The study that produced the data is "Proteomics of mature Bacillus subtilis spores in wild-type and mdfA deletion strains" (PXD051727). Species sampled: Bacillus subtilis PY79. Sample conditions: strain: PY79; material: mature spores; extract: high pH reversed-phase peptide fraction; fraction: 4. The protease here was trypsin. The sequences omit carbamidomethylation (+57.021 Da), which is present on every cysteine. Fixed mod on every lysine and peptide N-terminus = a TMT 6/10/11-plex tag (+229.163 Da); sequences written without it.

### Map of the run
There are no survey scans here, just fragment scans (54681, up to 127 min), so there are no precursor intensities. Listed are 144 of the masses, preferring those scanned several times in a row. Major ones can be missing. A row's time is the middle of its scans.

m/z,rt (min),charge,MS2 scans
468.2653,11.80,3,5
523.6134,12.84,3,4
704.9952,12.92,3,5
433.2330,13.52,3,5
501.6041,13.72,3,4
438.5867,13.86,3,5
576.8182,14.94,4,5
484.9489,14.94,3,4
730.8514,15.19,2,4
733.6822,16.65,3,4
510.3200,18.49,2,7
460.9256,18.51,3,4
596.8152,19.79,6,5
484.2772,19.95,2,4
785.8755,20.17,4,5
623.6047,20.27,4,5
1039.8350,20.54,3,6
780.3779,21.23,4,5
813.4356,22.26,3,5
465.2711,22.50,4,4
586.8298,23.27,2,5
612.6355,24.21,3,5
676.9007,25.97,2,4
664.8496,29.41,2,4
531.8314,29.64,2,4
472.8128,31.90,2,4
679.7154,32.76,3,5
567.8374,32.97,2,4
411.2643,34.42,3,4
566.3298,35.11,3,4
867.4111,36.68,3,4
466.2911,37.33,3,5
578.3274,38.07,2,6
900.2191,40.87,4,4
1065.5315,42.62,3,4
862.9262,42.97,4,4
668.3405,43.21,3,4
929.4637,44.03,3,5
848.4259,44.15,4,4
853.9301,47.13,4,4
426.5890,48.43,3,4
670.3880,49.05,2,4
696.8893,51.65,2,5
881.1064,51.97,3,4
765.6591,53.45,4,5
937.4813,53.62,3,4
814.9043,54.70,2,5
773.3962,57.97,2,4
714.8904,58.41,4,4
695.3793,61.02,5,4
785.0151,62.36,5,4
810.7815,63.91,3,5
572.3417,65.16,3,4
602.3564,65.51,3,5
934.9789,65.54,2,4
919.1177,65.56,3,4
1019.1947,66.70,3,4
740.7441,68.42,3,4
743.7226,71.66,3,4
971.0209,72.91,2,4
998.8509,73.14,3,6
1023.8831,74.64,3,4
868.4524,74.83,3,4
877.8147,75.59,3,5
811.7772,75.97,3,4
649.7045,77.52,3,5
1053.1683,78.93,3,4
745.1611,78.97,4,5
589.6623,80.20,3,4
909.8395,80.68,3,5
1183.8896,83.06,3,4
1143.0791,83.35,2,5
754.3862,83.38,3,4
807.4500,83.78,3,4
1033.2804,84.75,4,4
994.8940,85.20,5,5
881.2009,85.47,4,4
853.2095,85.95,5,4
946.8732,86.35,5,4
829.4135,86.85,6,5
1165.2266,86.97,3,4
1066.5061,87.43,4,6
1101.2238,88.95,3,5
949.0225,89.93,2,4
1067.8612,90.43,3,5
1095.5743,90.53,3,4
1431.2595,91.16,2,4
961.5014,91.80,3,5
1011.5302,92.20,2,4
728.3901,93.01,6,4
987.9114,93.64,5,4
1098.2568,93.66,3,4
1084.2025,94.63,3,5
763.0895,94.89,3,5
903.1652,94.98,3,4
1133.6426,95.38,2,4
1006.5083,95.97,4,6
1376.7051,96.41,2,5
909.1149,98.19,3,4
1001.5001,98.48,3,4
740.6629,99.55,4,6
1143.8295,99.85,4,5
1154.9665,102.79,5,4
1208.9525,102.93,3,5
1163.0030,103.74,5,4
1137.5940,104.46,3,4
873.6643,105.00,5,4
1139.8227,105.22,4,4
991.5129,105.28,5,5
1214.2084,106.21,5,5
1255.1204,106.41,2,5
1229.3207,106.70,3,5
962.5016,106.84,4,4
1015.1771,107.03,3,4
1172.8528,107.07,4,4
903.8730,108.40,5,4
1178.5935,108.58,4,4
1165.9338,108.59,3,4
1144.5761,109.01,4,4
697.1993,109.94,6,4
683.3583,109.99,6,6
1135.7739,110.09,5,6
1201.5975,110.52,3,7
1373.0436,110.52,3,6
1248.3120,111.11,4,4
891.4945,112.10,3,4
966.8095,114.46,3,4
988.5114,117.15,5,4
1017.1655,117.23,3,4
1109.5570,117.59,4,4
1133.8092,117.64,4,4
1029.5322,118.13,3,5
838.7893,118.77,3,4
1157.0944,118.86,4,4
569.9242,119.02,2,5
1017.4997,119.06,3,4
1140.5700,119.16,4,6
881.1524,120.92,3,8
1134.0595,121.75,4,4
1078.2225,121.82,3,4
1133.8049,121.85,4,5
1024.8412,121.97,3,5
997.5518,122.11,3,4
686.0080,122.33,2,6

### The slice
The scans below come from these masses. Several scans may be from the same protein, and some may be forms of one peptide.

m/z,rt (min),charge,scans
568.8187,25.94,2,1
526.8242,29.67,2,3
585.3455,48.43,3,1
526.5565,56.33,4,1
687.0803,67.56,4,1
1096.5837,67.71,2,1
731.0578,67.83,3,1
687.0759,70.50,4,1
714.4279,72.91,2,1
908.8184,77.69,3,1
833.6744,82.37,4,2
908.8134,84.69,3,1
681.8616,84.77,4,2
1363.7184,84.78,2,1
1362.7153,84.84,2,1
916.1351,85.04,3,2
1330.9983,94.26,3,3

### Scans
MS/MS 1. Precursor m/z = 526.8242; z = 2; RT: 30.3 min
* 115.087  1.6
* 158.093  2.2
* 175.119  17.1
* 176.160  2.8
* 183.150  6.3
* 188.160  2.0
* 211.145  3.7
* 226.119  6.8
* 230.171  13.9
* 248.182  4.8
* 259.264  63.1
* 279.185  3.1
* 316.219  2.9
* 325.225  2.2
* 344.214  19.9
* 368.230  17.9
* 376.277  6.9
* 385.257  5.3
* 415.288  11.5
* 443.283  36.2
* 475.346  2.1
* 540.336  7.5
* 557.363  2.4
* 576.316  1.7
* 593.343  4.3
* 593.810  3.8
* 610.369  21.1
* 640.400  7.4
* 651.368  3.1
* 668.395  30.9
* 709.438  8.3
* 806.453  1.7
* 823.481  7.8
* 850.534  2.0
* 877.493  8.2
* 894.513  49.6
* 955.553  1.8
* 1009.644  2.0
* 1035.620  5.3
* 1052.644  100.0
Peptide candidates:
#1 NVPQPIR (confident)
Peaks accounted for:
- y1, 175.119
- y3, 385.257
- y5, 610.369
- y6, 709.438
- b1, 344.214
- b2, 443.283
- b3, 540.336
- b4, 668.395
- y1-NH3, 158.093
- y3-NH3, 368.230
- y5-NH3, 593.343
- b4-NH3, 651.368
- a1, 316.219
- a2, 415.288
- a4, 640.400
- prec, 1052.644
- tag ion, 230.171

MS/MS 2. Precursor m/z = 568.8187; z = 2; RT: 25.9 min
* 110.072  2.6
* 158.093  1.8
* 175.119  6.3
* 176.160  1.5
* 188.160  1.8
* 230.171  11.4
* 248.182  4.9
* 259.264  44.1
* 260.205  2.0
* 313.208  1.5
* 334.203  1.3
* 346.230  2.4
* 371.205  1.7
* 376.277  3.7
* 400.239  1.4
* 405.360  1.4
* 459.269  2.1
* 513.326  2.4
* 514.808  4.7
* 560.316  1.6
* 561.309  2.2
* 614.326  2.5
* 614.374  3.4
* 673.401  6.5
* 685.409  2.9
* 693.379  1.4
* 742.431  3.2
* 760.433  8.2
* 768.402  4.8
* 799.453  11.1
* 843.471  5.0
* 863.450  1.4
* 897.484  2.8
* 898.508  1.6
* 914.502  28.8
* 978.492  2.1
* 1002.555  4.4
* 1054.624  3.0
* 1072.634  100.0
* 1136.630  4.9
Peptide candidates:
#1 M(ox)SLTAGGVR (probable)
Peaks accounted for:
- y1, 175.119
- y5, 459.269
- y6, 560.316
- y7, 673.401
- y8, 760.433
- b7, 863.450
- y1-NH3, 158.093
- y4-NH3, 371.205
- b2-CH4SO, 400.239
- b3-CH4SO, 513.326
- b4-CH4SO, 614.374
- b5-CH4SO, 685.409
- b6-CH4SO, 742.431
- b7-CH4SO, 799.453
- prec, 1136.630
- tag ion, 230.171

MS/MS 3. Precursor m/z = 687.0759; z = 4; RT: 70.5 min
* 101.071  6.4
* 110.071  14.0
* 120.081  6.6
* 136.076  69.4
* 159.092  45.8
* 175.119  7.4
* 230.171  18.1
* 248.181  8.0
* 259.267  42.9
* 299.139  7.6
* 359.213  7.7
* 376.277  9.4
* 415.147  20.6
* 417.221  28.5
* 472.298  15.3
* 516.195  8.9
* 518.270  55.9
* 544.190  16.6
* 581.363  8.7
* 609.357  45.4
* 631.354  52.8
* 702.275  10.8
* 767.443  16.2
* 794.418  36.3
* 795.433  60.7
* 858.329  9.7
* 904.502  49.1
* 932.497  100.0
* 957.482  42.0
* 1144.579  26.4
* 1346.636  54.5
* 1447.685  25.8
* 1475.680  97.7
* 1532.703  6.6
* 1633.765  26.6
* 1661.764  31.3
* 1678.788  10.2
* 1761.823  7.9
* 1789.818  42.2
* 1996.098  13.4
Peptide candidates:
#1 ELHWHPNSDEWQYYLTGQGR (probable)
Peaks accounted for:
- y1, 175.119
- y4, 417.221
- y5, 518.270
- y6, 631.354
- y7, 794.418
- y8, 957.482
- b1, 359.213
- b2, 472.298
- b3, 609.357
- b4, 795.433
- b5, 932.497
- a3, 581.363
- a4, 767.443
- a5, 904.502
- immonium Q, 101.071
- immonium H, 110.071
- immonium Y, 136.076
- immonium W, 159.092
- tag ion, 230.171

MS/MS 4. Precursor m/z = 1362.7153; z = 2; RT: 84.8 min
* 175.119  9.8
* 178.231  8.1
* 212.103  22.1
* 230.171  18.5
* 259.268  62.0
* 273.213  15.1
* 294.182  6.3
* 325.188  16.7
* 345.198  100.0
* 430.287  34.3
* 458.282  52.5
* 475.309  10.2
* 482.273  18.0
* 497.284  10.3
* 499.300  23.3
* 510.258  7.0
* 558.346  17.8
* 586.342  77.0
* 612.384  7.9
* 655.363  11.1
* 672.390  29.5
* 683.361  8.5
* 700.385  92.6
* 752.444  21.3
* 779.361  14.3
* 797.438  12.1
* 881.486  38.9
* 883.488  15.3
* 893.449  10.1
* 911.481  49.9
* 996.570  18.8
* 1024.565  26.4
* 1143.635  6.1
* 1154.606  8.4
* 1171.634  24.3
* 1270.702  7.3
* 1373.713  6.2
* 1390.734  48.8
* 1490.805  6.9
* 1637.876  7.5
Peptide candidates:
#1 DIQNPNIFVPPVTDEGM(ox)IPNLR (confident)
Peaks accounted for:
- y1, 175.119
- y4, 499.300
- y5, 612.384
- b1, 345.198
- b2, 458.282
- b3, 586.342
- b4, 700.385
- b5, 797.438
- b6, 911.481
- b7, 1024.565
- b8, 1171.634
- b9, 1270.702
- y4-NH3, 482.273
- y7-CH4SO, 752.444
- y8-CH4SO, 881.486
- y13-CH4SO, 1390.734
- b4-NH3, 683.361
- b8-NH3, 1154.606
- a2, 430.287
- a3, 558.346
- a4, 672.390
- a6, 883.488
- a7, 996.570
- a8, 1143.635
- NP internal, 212.103
- VPP internal, 294.182
- PNI internal, 325.188
- PPVTD internal, 510.258
- tag ion, 230.171

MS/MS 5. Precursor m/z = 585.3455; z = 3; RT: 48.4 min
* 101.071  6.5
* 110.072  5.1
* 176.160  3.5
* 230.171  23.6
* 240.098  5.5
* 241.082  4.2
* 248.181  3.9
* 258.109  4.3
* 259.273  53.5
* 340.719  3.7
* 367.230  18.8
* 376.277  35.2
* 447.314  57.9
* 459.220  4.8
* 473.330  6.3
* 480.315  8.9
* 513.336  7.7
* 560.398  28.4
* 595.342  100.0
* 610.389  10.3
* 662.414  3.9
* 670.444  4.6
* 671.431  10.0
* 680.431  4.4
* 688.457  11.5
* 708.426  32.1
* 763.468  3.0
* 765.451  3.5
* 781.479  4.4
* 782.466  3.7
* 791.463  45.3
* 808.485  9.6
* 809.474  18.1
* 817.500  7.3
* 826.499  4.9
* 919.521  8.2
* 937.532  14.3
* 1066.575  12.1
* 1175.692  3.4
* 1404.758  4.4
Peptide candidates:
#1 HLDLTQEQLAK (confident)
Peaks accounted for:
- y1, 376.277
- y2, 447.314
- y3, 560.398
- y4, 688.457
- y5, 817.500
- b1, 367.230
- b2, 480.315
- b3, 595.342
- b4, 708.426
- b5, 809.474
- b6, 937.532
- b7, 1066.575
- y4-H2O, 670.444
- y4-NH3, 671.431
- b5-H2O, 791.463
- b6-H2O, 919.521
- a4, 680.431
- a5, 781.479
- QE-H2O internal, 240.098
- QE internal, 258.109
- immonium Q, 101.071
- immonium H, 110.072
- tag ion, 230.171

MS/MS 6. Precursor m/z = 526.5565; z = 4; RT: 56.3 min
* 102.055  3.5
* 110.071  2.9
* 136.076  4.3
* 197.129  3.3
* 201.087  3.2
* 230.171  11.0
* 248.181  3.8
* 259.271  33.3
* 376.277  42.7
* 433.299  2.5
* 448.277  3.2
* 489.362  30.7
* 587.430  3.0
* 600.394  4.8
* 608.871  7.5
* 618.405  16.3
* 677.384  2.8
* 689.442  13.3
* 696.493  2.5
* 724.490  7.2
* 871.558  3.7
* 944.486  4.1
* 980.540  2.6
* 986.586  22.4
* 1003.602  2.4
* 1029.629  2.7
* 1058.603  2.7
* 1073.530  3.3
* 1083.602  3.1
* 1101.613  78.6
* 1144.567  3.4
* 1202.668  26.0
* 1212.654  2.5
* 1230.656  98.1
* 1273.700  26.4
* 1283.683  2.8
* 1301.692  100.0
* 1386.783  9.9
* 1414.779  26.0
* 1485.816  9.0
Peptide candidates:
#1 KHFDDEALAELK (confident)
Peaks accounted for:
- y1, 376.277
- y2, 489.362
- y3, 618.405
- y4, 689.442
- b1, 587.430
- b2, 724.490
- b3, 871.558
- b4, 986.586
- b5, 1101.613
- b6, 1230.656
- b7, 1301.692
- b8, 1414.779
- b9, 1485.816
- y3-H2O, 600.394
- b5-H2O, 1083.602
- b6-H2O, 1212.654
- b7-H2O, 1283.683
- a2, 696.493
- a6, 1202.668
- a7, 1273.700
- a8, 1386.783
- EA internal, 201.087
- immonium E, 102.055
- immonium H, 110.071
- tag ion, 230.171

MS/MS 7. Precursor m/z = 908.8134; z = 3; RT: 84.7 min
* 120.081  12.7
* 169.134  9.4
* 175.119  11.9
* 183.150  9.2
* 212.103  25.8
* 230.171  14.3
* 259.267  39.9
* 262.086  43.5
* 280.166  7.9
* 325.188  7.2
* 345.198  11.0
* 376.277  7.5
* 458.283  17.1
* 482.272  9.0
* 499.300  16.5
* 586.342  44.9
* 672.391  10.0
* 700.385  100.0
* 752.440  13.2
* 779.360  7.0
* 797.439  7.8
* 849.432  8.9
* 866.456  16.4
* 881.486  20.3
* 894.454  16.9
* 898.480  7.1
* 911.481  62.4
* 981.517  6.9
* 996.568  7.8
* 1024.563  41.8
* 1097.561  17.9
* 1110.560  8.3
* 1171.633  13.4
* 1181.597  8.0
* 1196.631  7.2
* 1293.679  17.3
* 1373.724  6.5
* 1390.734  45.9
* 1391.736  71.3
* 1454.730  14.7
Same neutral mass as scan 4, in a different charge state and at about the same time. The peaks in common include that scan's b3, b4, b5, b6, b7, b8, y1 and y4.
Peptide candidates:
#1 DIQNPNIFVPPVTDEGM(ox)IPNLR (confident)
Peaks accounted for:
- y1, 175.119
- y4, 499.300
- y13, 1454.730
- b1, 345.198
- b2, 458.283
- b3, 586.342
- b4, 700.385
- b5, 797.439
- b6, 911.481
- b7, 1024.563
- b8, 1171.633
- y4-NH3, 482.272
- y7-CH4SO, 752.440
- y8-CH4SO, 881.486
- y10-CH4SO, 1097.561
- y11-CH4SO, 1196.631
- y12-CH4SO, 1293.679
- y13-CH4SO, 1390.734
- y16-H2O²⁺, 898.480
- b6-NH3, 894.454
- a4, 672.391
- a7, 996.568
- NP internal, 212.103
- PNI internal, 325.188
- immonium F, 120.081
- tag ion, 230.171
- y13-CH4SO+i, 1391.736

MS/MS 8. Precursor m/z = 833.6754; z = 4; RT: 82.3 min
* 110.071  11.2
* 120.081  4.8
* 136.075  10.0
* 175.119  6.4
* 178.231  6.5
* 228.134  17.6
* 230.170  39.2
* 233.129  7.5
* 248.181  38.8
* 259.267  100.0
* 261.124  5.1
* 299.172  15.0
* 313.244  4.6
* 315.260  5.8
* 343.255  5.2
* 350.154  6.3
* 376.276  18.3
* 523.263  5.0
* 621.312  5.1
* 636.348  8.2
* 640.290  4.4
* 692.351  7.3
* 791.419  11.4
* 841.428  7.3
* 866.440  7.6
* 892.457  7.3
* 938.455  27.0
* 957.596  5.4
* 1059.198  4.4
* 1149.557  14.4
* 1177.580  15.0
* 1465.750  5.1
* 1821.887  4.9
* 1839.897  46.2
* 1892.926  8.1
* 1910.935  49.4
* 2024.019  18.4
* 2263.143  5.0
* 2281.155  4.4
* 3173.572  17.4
Peptide candidates: none found

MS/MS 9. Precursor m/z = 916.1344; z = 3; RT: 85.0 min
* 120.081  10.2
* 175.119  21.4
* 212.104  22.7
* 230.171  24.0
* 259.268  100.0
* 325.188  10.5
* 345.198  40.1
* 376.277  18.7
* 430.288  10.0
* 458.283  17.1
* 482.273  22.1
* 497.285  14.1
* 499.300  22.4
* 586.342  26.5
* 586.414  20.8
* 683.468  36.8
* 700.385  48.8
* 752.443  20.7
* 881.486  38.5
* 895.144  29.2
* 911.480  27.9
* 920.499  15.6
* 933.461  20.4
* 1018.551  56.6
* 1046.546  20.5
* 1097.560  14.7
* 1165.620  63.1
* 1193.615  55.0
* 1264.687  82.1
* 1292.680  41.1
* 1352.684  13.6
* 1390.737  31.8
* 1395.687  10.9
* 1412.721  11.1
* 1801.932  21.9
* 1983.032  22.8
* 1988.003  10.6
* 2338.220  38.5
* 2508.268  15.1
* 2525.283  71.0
Peptide candidates: no confident match

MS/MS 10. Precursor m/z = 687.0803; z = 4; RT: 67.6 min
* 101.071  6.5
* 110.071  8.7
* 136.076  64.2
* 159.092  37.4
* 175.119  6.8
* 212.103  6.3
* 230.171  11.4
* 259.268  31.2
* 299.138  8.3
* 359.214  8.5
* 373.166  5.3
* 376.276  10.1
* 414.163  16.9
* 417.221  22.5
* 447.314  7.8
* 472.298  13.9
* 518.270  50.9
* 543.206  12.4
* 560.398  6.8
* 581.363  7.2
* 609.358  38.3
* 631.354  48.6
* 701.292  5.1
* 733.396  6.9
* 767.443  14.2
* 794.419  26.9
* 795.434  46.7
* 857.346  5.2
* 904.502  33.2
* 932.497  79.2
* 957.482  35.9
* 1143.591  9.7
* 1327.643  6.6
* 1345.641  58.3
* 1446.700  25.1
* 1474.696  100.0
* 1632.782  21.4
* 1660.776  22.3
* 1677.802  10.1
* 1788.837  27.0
The same precursor as scan 3, but 3 min earlier. Recurring here: scan 3's b4, b5, y1, y4, y5, y6, y7 and y8.
Peptide candidates:
#1 ELHWHPNSDEWQYYLTGQGR (confident)
Peaks accounted for:
- y1, 175.119
- y4, 417.221
- y5, 518.270
- y6, 631.354
- y7, 794.419
- y8, 957.482
- b1, 359.214
- b2, 472.298
- b3, 609.358
- b4, 795.434
- b5, 932.497
- b7, 1143.591
- b9, 1345.641
- b10, 1474.696
- b11, 1660.776
- b12, 1788.837
- b9-H2O, 1327.643
- a3, 581.363
- a4, 767.443
- a5, 904.502
- a10, 1446.700
- a11, 1632.782
- PN internal, 212.103
- PNS internal, 299.138
- PNSD internal, 414.163
- PNSDE internal, 543.206
- immonium Q, 101.071
- immonium H, 110.071
- immonium Y, 136.076
- immonium W, 159.092
- tag ion, 230.171

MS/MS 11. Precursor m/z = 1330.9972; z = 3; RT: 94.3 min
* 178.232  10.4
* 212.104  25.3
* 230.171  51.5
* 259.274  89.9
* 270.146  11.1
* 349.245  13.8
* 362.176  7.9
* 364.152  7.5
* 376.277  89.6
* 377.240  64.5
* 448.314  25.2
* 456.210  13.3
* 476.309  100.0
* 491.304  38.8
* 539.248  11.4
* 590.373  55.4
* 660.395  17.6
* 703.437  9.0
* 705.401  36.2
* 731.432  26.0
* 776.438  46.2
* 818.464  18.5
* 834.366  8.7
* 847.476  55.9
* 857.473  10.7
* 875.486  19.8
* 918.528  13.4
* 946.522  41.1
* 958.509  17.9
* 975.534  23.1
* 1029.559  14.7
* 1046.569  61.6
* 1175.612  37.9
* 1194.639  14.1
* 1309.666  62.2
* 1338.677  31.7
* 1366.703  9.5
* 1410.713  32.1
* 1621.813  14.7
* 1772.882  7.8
Peptide candidates: unassigned

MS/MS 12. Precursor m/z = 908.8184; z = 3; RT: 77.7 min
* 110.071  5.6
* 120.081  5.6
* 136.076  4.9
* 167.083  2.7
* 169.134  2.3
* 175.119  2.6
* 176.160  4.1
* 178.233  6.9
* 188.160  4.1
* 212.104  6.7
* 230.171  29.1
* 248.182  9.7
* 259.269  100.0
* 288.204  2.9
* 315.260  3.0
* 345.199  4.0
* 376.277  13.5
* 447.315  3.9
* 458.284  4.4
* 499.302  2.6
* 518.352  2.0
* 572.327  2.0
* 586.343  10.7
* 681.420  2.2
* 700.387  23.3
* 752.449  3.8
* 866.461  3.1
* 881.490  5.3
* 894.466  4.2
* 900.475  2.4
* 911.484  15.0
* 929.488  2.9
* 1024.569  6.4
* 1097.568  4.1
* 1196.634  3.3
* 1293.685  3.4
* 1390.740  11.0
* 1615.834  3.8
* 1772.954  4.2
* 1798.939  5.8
The same precursor as scan 7, but 7 min earlier. The peaks in common include that scan's b1, b2, b3, b4, b6, b7, y1 and y4.
Peptide candidates:
#1 DIQNPNIFVPPVTDEGM(ox)IPNLR (probable)
Peaks accounted for:
- y1, 175.119
- y2, 288.204
- y4, 499.302
- b1, 345.199
- b2, 458.284
- b3, 586.343
- b4, 700.387
- b6, 911.484
- b7, 1024.569
- y7-CH4SO, 752.449
- y8-CH4SO, 881.490
- y10-CH4SO, 1097.568
- y11-CH4SO, 1196.634
- y12-CH4SO, 1293.685
- y13-CH4SO, 1390.740
- immonium F, 120.081
- tag ion, 230.171

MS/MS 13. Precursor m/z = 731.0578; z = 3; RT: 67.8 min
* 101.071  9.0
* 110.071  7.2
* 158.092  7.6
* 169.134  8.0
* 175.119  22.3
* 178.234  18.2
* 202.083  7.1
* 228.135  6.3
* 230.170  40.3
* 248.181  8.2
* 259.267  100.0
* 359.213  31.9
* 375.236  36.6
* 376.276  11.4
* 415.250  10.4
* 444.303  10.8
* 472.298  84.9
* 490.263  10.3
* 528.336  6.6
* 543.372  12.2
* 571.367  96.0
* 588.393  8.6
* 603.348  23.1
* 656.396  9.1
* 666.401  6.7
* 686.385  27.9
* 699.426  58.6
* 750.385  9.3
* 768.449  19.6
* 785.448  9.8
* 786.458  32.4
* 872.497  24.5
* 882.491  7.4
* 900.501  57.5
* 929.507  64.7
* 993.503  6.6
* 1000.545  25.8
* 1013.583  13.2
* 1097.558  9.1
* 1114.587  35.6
Peptide candidates:
#1 ELVQSNLNAGSVM(ox)LDSLR (confident)
Peaks accounted for:
- y1, 175.119
- y3, 375.236
- y4, 490.263
- y5, 603.348
- y6, 750.385
- y9, 993.503
- b1, 359.213
- b2, 472.298
- b3, 571.367
- b4, 699.426
- b5, 786.458
- b6, 900.501
- b7, 1013.583
- y1-NH3, 158.092
- y6-CH4SO, 686.385
- y9-CH4SO, 929.507
- y10-CH4SO, 1000.545
- y11-CH4SO, 1114.587
- b5-H2O, 768.449
- b6-H2O, 882.491
- a2, 444.303
- a3, 543.372
- SN internal, 202.083
- VQ internal, 228.135
- immonium Q, 101.071
- tag ion, 230.170

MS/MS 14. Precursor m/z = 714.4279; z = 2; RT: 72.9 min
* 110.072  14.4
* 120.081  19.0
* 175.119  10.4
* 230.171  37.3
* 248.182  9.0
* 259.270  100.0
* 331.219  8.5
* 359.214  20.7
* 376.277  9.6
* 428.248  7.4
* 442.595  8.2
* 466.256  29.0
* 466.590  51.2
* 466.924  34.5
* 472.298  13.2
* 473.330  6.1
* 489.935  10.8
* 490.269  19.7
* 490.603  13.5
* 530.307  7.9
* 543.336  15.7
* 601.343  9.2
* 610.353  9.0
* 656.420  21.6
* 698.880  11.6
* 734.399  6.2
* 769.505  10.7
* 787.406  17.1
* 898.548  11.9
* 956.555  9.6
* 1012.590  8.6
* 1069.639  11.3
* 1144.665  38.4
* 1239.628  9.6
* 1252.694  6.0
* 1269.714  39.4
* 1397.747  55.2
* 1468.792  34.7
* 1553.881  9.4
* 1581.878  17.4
Peptide candidates:
#1 EIALLENLQR (confident)
Peaks accounted for:
- y1, 175.119
- y4, 530.307
- y8, 956.555
- y9, 1069.639
- b1, 359.214
- b2, 472.298
- b3, 543.336
- b4, 656.420
- b5, 769.505
- b6, 898.548
- b7, 1012.590
- a1, 331.219
- tag ion, 230.171

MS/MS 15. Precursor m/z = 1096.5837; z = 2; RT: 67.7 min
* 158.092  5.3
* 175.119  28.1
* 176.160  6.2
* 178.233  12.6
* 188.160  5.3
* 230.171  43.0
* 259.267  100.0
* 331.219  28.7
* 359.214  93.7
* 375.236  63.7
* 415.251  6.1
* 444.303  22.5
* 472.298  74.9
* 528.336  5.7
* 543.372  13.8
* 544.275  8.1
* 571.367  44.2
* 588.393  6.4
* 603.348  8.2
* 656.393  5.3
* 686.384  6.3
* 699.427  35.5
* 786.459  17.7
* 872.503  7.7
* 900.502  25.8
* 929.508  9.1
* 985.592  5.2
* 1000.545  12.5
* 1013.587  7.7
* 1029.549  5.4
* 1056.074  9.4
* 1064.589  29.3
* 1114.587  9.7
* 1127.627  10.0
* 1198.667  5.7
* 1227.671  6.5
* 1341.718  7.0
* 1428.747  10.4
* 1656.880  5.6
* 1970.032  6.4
Peptide candidates:
#1 ELVQSNLNAGSVM(ox)LDSLR selected as M+1 (confident)
Peaks accounted for:
- y1, 175.119
- y3, 375.236
- y5, 603.348
- b1, 359.214
- b2, 472.298
- b3, 571.367
- b4, 699.427
- b5, 786.459
- b6, 900.502
- b7, 1013.587
- b8, 1127.627
- b9, 1198.667
- y1-NH3, 158.092
- y6-CH4SO, 686.384
- y9-CH4SO, 929.508
- y10-CH4SO, 1000.545
- y11-CH4SO, 1114.587
- y12-CH4SO, 1227.671
- y13-CH4SO, 1341.718
- y14-CH4SO, 1428.747
- a1, 331.219
- a2, 444.303
- a3, 543.372
- a6, 872.503
- a7, 985.592
- tag ion, 230.171

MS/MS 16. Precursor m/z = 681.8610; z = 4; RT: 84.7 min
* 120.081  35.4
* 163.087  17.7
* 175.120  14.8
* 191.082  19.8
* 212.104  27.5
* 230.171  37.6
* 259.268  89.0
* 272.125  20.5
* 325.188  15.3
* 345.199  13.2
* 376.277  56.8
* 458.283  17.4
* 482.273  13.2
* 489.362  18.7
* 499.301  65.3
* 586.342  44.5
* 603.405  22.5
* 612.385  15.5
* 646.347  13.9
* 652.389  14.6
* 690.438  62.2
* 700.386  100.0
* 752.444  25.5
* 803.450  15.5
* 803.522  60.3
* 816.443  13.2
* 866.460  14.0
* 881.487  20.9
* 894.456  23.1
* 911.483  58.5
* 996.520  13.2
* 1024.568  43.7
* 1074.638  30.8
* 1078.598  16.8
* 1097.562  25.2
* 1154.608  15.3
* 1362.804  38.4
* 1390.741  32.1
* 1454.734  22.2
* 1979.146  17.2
Same neutral mass as scan 4, at another charge and at about the same time. The peaks in common include scan 4's b2, b3, b4, b6, b7, y1, y4 and y5.
Peptide candidates:
#1 DIQNPNIFVPPVTDEGM(ox)IPNLR (confident)
Peaks accounted for:
- y1, 175.120
- y4, 499.301
- y5, 612.385
- y7, 816.443
- y13, 1454.734
- b1, 345.199
- b2, 458.283
- b3, 586.342
- b4, 700.386
- b6, 911.483
- b7, 1024.568
- y4-NH3, 482.273
- y7-CH4SO, 752.444
- y8-CH4SO, 881.487
- y9-CH4SO, 996.520
- y10-CH4SO, 1097.562
- y13-CH4SO, 1390.741
- b6-NH3, 894.456
- b8-NH3, 1154.608
- NP internal, 212.104
- PNI internal, 325.188
- immonium F, 120.081
- tag ion, 230.171

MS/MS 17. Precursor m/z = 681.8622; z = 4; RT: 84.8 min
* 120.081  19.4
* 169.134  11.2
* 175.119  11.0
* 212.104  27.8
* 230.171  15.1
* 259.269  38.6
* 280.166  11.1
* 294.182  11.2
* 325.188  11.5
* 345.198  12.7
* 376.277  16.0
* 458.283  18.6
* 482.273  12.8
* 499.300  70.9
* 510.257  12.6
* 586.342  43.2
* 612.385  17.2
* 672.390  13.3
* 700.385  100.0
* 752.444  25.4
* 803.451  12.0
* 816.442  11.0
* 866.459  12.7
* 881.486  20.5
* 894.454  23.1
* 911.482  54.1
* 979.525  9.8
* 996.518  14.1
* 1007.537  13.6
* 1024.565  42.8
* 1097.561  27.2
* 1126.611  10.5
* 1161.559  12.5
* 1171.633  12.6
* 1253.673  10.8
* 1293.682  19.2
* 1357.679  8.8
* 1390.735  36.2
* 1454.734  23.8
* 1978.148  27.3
Same neutral mass as scan 7, at another charge and at about the same time. Recurring here: that scan's b3, b4, b6, b7, b8, y1, y4 and y13.
Peptide candidates:
#1 DIQNPNIFVPPVTDEGM(ox)IPNLR (confident)
Peaks accounted for:
- y1, 175.119
- y4, 499.300
- y5, 612.385
- y7, 816.442
- y10, 1161.559
- y12, 1357.679
- y13, 1454.734
- b1, 345.198
- b2, 458.283
- b3, 586.342
- b4, 700.385
- b6, 911.482
- b7, 1024.565
- b8, 1171.633
- y4-NH3, 482.273
- y7-CH4SO, 752.444
- y8-CH4SO, 881.486
- y9-CH4SO, 996.518
- y10-CH4SO, 1097.561
- y12-CH4SO, 1293.682
- y13-CH4SO, 1390.735
- b6-NH3, 894.454
- b7-NH3, 1007.537
- b9-NH3, 1253.673
- a4, 672.390
- NP internal, 212.104
- VPP internal, 294.182
- PNI internal, 325.188
- PPVTD internal, 510.257
- immonium F, 120.081
- tag ion, 230.171

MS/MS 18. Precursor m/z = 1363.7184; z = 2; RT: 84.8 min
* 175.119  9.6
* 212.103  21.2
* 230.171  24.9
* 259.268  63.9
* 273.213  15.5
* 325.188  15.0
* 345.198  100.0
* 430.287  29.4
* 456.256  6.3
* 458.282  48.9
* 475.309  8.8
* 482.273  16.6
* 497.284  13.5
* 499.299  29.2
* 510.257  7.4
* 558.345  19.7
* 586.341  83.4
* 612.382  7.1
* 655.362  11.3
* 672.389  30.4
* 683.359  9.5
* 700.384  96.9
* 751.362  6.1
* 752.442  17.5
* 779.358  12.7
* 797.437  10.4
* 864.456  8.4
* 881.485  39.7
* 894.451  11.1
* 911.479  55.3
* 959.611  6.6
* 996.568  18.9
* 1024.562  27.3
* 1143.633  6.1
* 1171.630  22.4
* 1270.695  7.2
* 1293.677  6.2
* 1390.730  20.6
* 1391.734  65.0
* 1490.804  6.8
Peptide candidates:
#1 DIQNPNIFVPPVTDEGM(ox)IPNLR selected as M+2 (confident)
Peaks accounted for:
- y1, 175.119
- y4, 499.299
- y5, 612.382
- b1, 345.198
- b2, 458.282
- b3, 586.341
- b4, 700.384
- b5, 797.437
- b6, 911.479
- b7, 1024.562
- b8, 1171.630
- b9, 1270.695
- y4-NH3, 482.273
- y7-CH4SO, 752.442
- y8-CH4SO, 881.485
- y12-CH4SO, 1293.677
- y13-CH4SO, 1390.730
- b4-NH3, 683.359
- b6-NH3, 894.451
- a2, 430.287
- a3, 558.345
- a4, 672.389
- a7, 996.568
- a8, 1143.633
- NP internal, 212.103
- PNI internal, 325.188
- PPVTD internal, 510.257
- tag ion, 230.171
- y13-CH4SO+i, 1391.734

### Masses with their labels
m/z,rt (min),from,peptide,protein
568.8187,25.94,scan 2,M(ox)SLTAGGVR,oxdD
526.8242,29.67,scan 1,NVPQPIR,oxdD
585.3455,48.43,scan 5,HLDLTQEQLAK,spo0J
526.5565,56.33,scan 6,KHFDDEALAELK,spo0J
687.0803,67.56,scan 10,ELHWHPNSDEWQYYLTGQGR,oxdD
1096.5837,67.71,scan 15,ELVQSNLNAGSVM(ox)LDSLR selected as M+1,oxdD
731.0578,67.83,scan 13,ELVQSNLNAGSVM(ox)LDSLR,oxdD
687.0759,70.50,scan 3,ELHWHPNSDEWQYYLTGQGR,oxdD
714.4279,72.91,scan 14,EIALLENLQR,spo0J
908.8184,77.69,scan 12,DIQNPNIFVPPVTDEGM(ox)IPNLR,oxdD
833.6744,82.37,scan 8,not assigned,-
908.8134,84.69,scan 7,DIQNPNIFVPPVTDEGM(ox)IPNLR,oxdD
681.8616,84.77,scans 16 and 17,DIQNPNIFVPPVTDEGM(ox)IPNLR,oxdD
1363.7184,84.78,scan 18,DIQNPNIFVPPVTDEGM(ox)IPNLR selected as M+2,oxdD
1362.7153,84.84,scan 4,DIQNPNIFVPPVTDEGM(ox)IPNLR,oxdD
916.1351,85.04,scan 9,not assigned,-
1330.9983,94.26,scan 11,not assigned,-

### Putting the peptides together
- Scans 1, 2, 3, 4, 7, 10, 12, 13, 15, 16, 17 and 18: 5 peptides of Oxalate decarboxylase OxdD (oxdD, O34767). These scans cover residues 14-20, 37-58, 93-101, 279-298 and 363-380 of its 392 residues.
- Scans 5, 6 and 14: 3 peptides of Stage 0 sporulation protein J (spo0J, P26497). These scans cover residues 40-51, 106-115 and 133-143 of its 282 residues.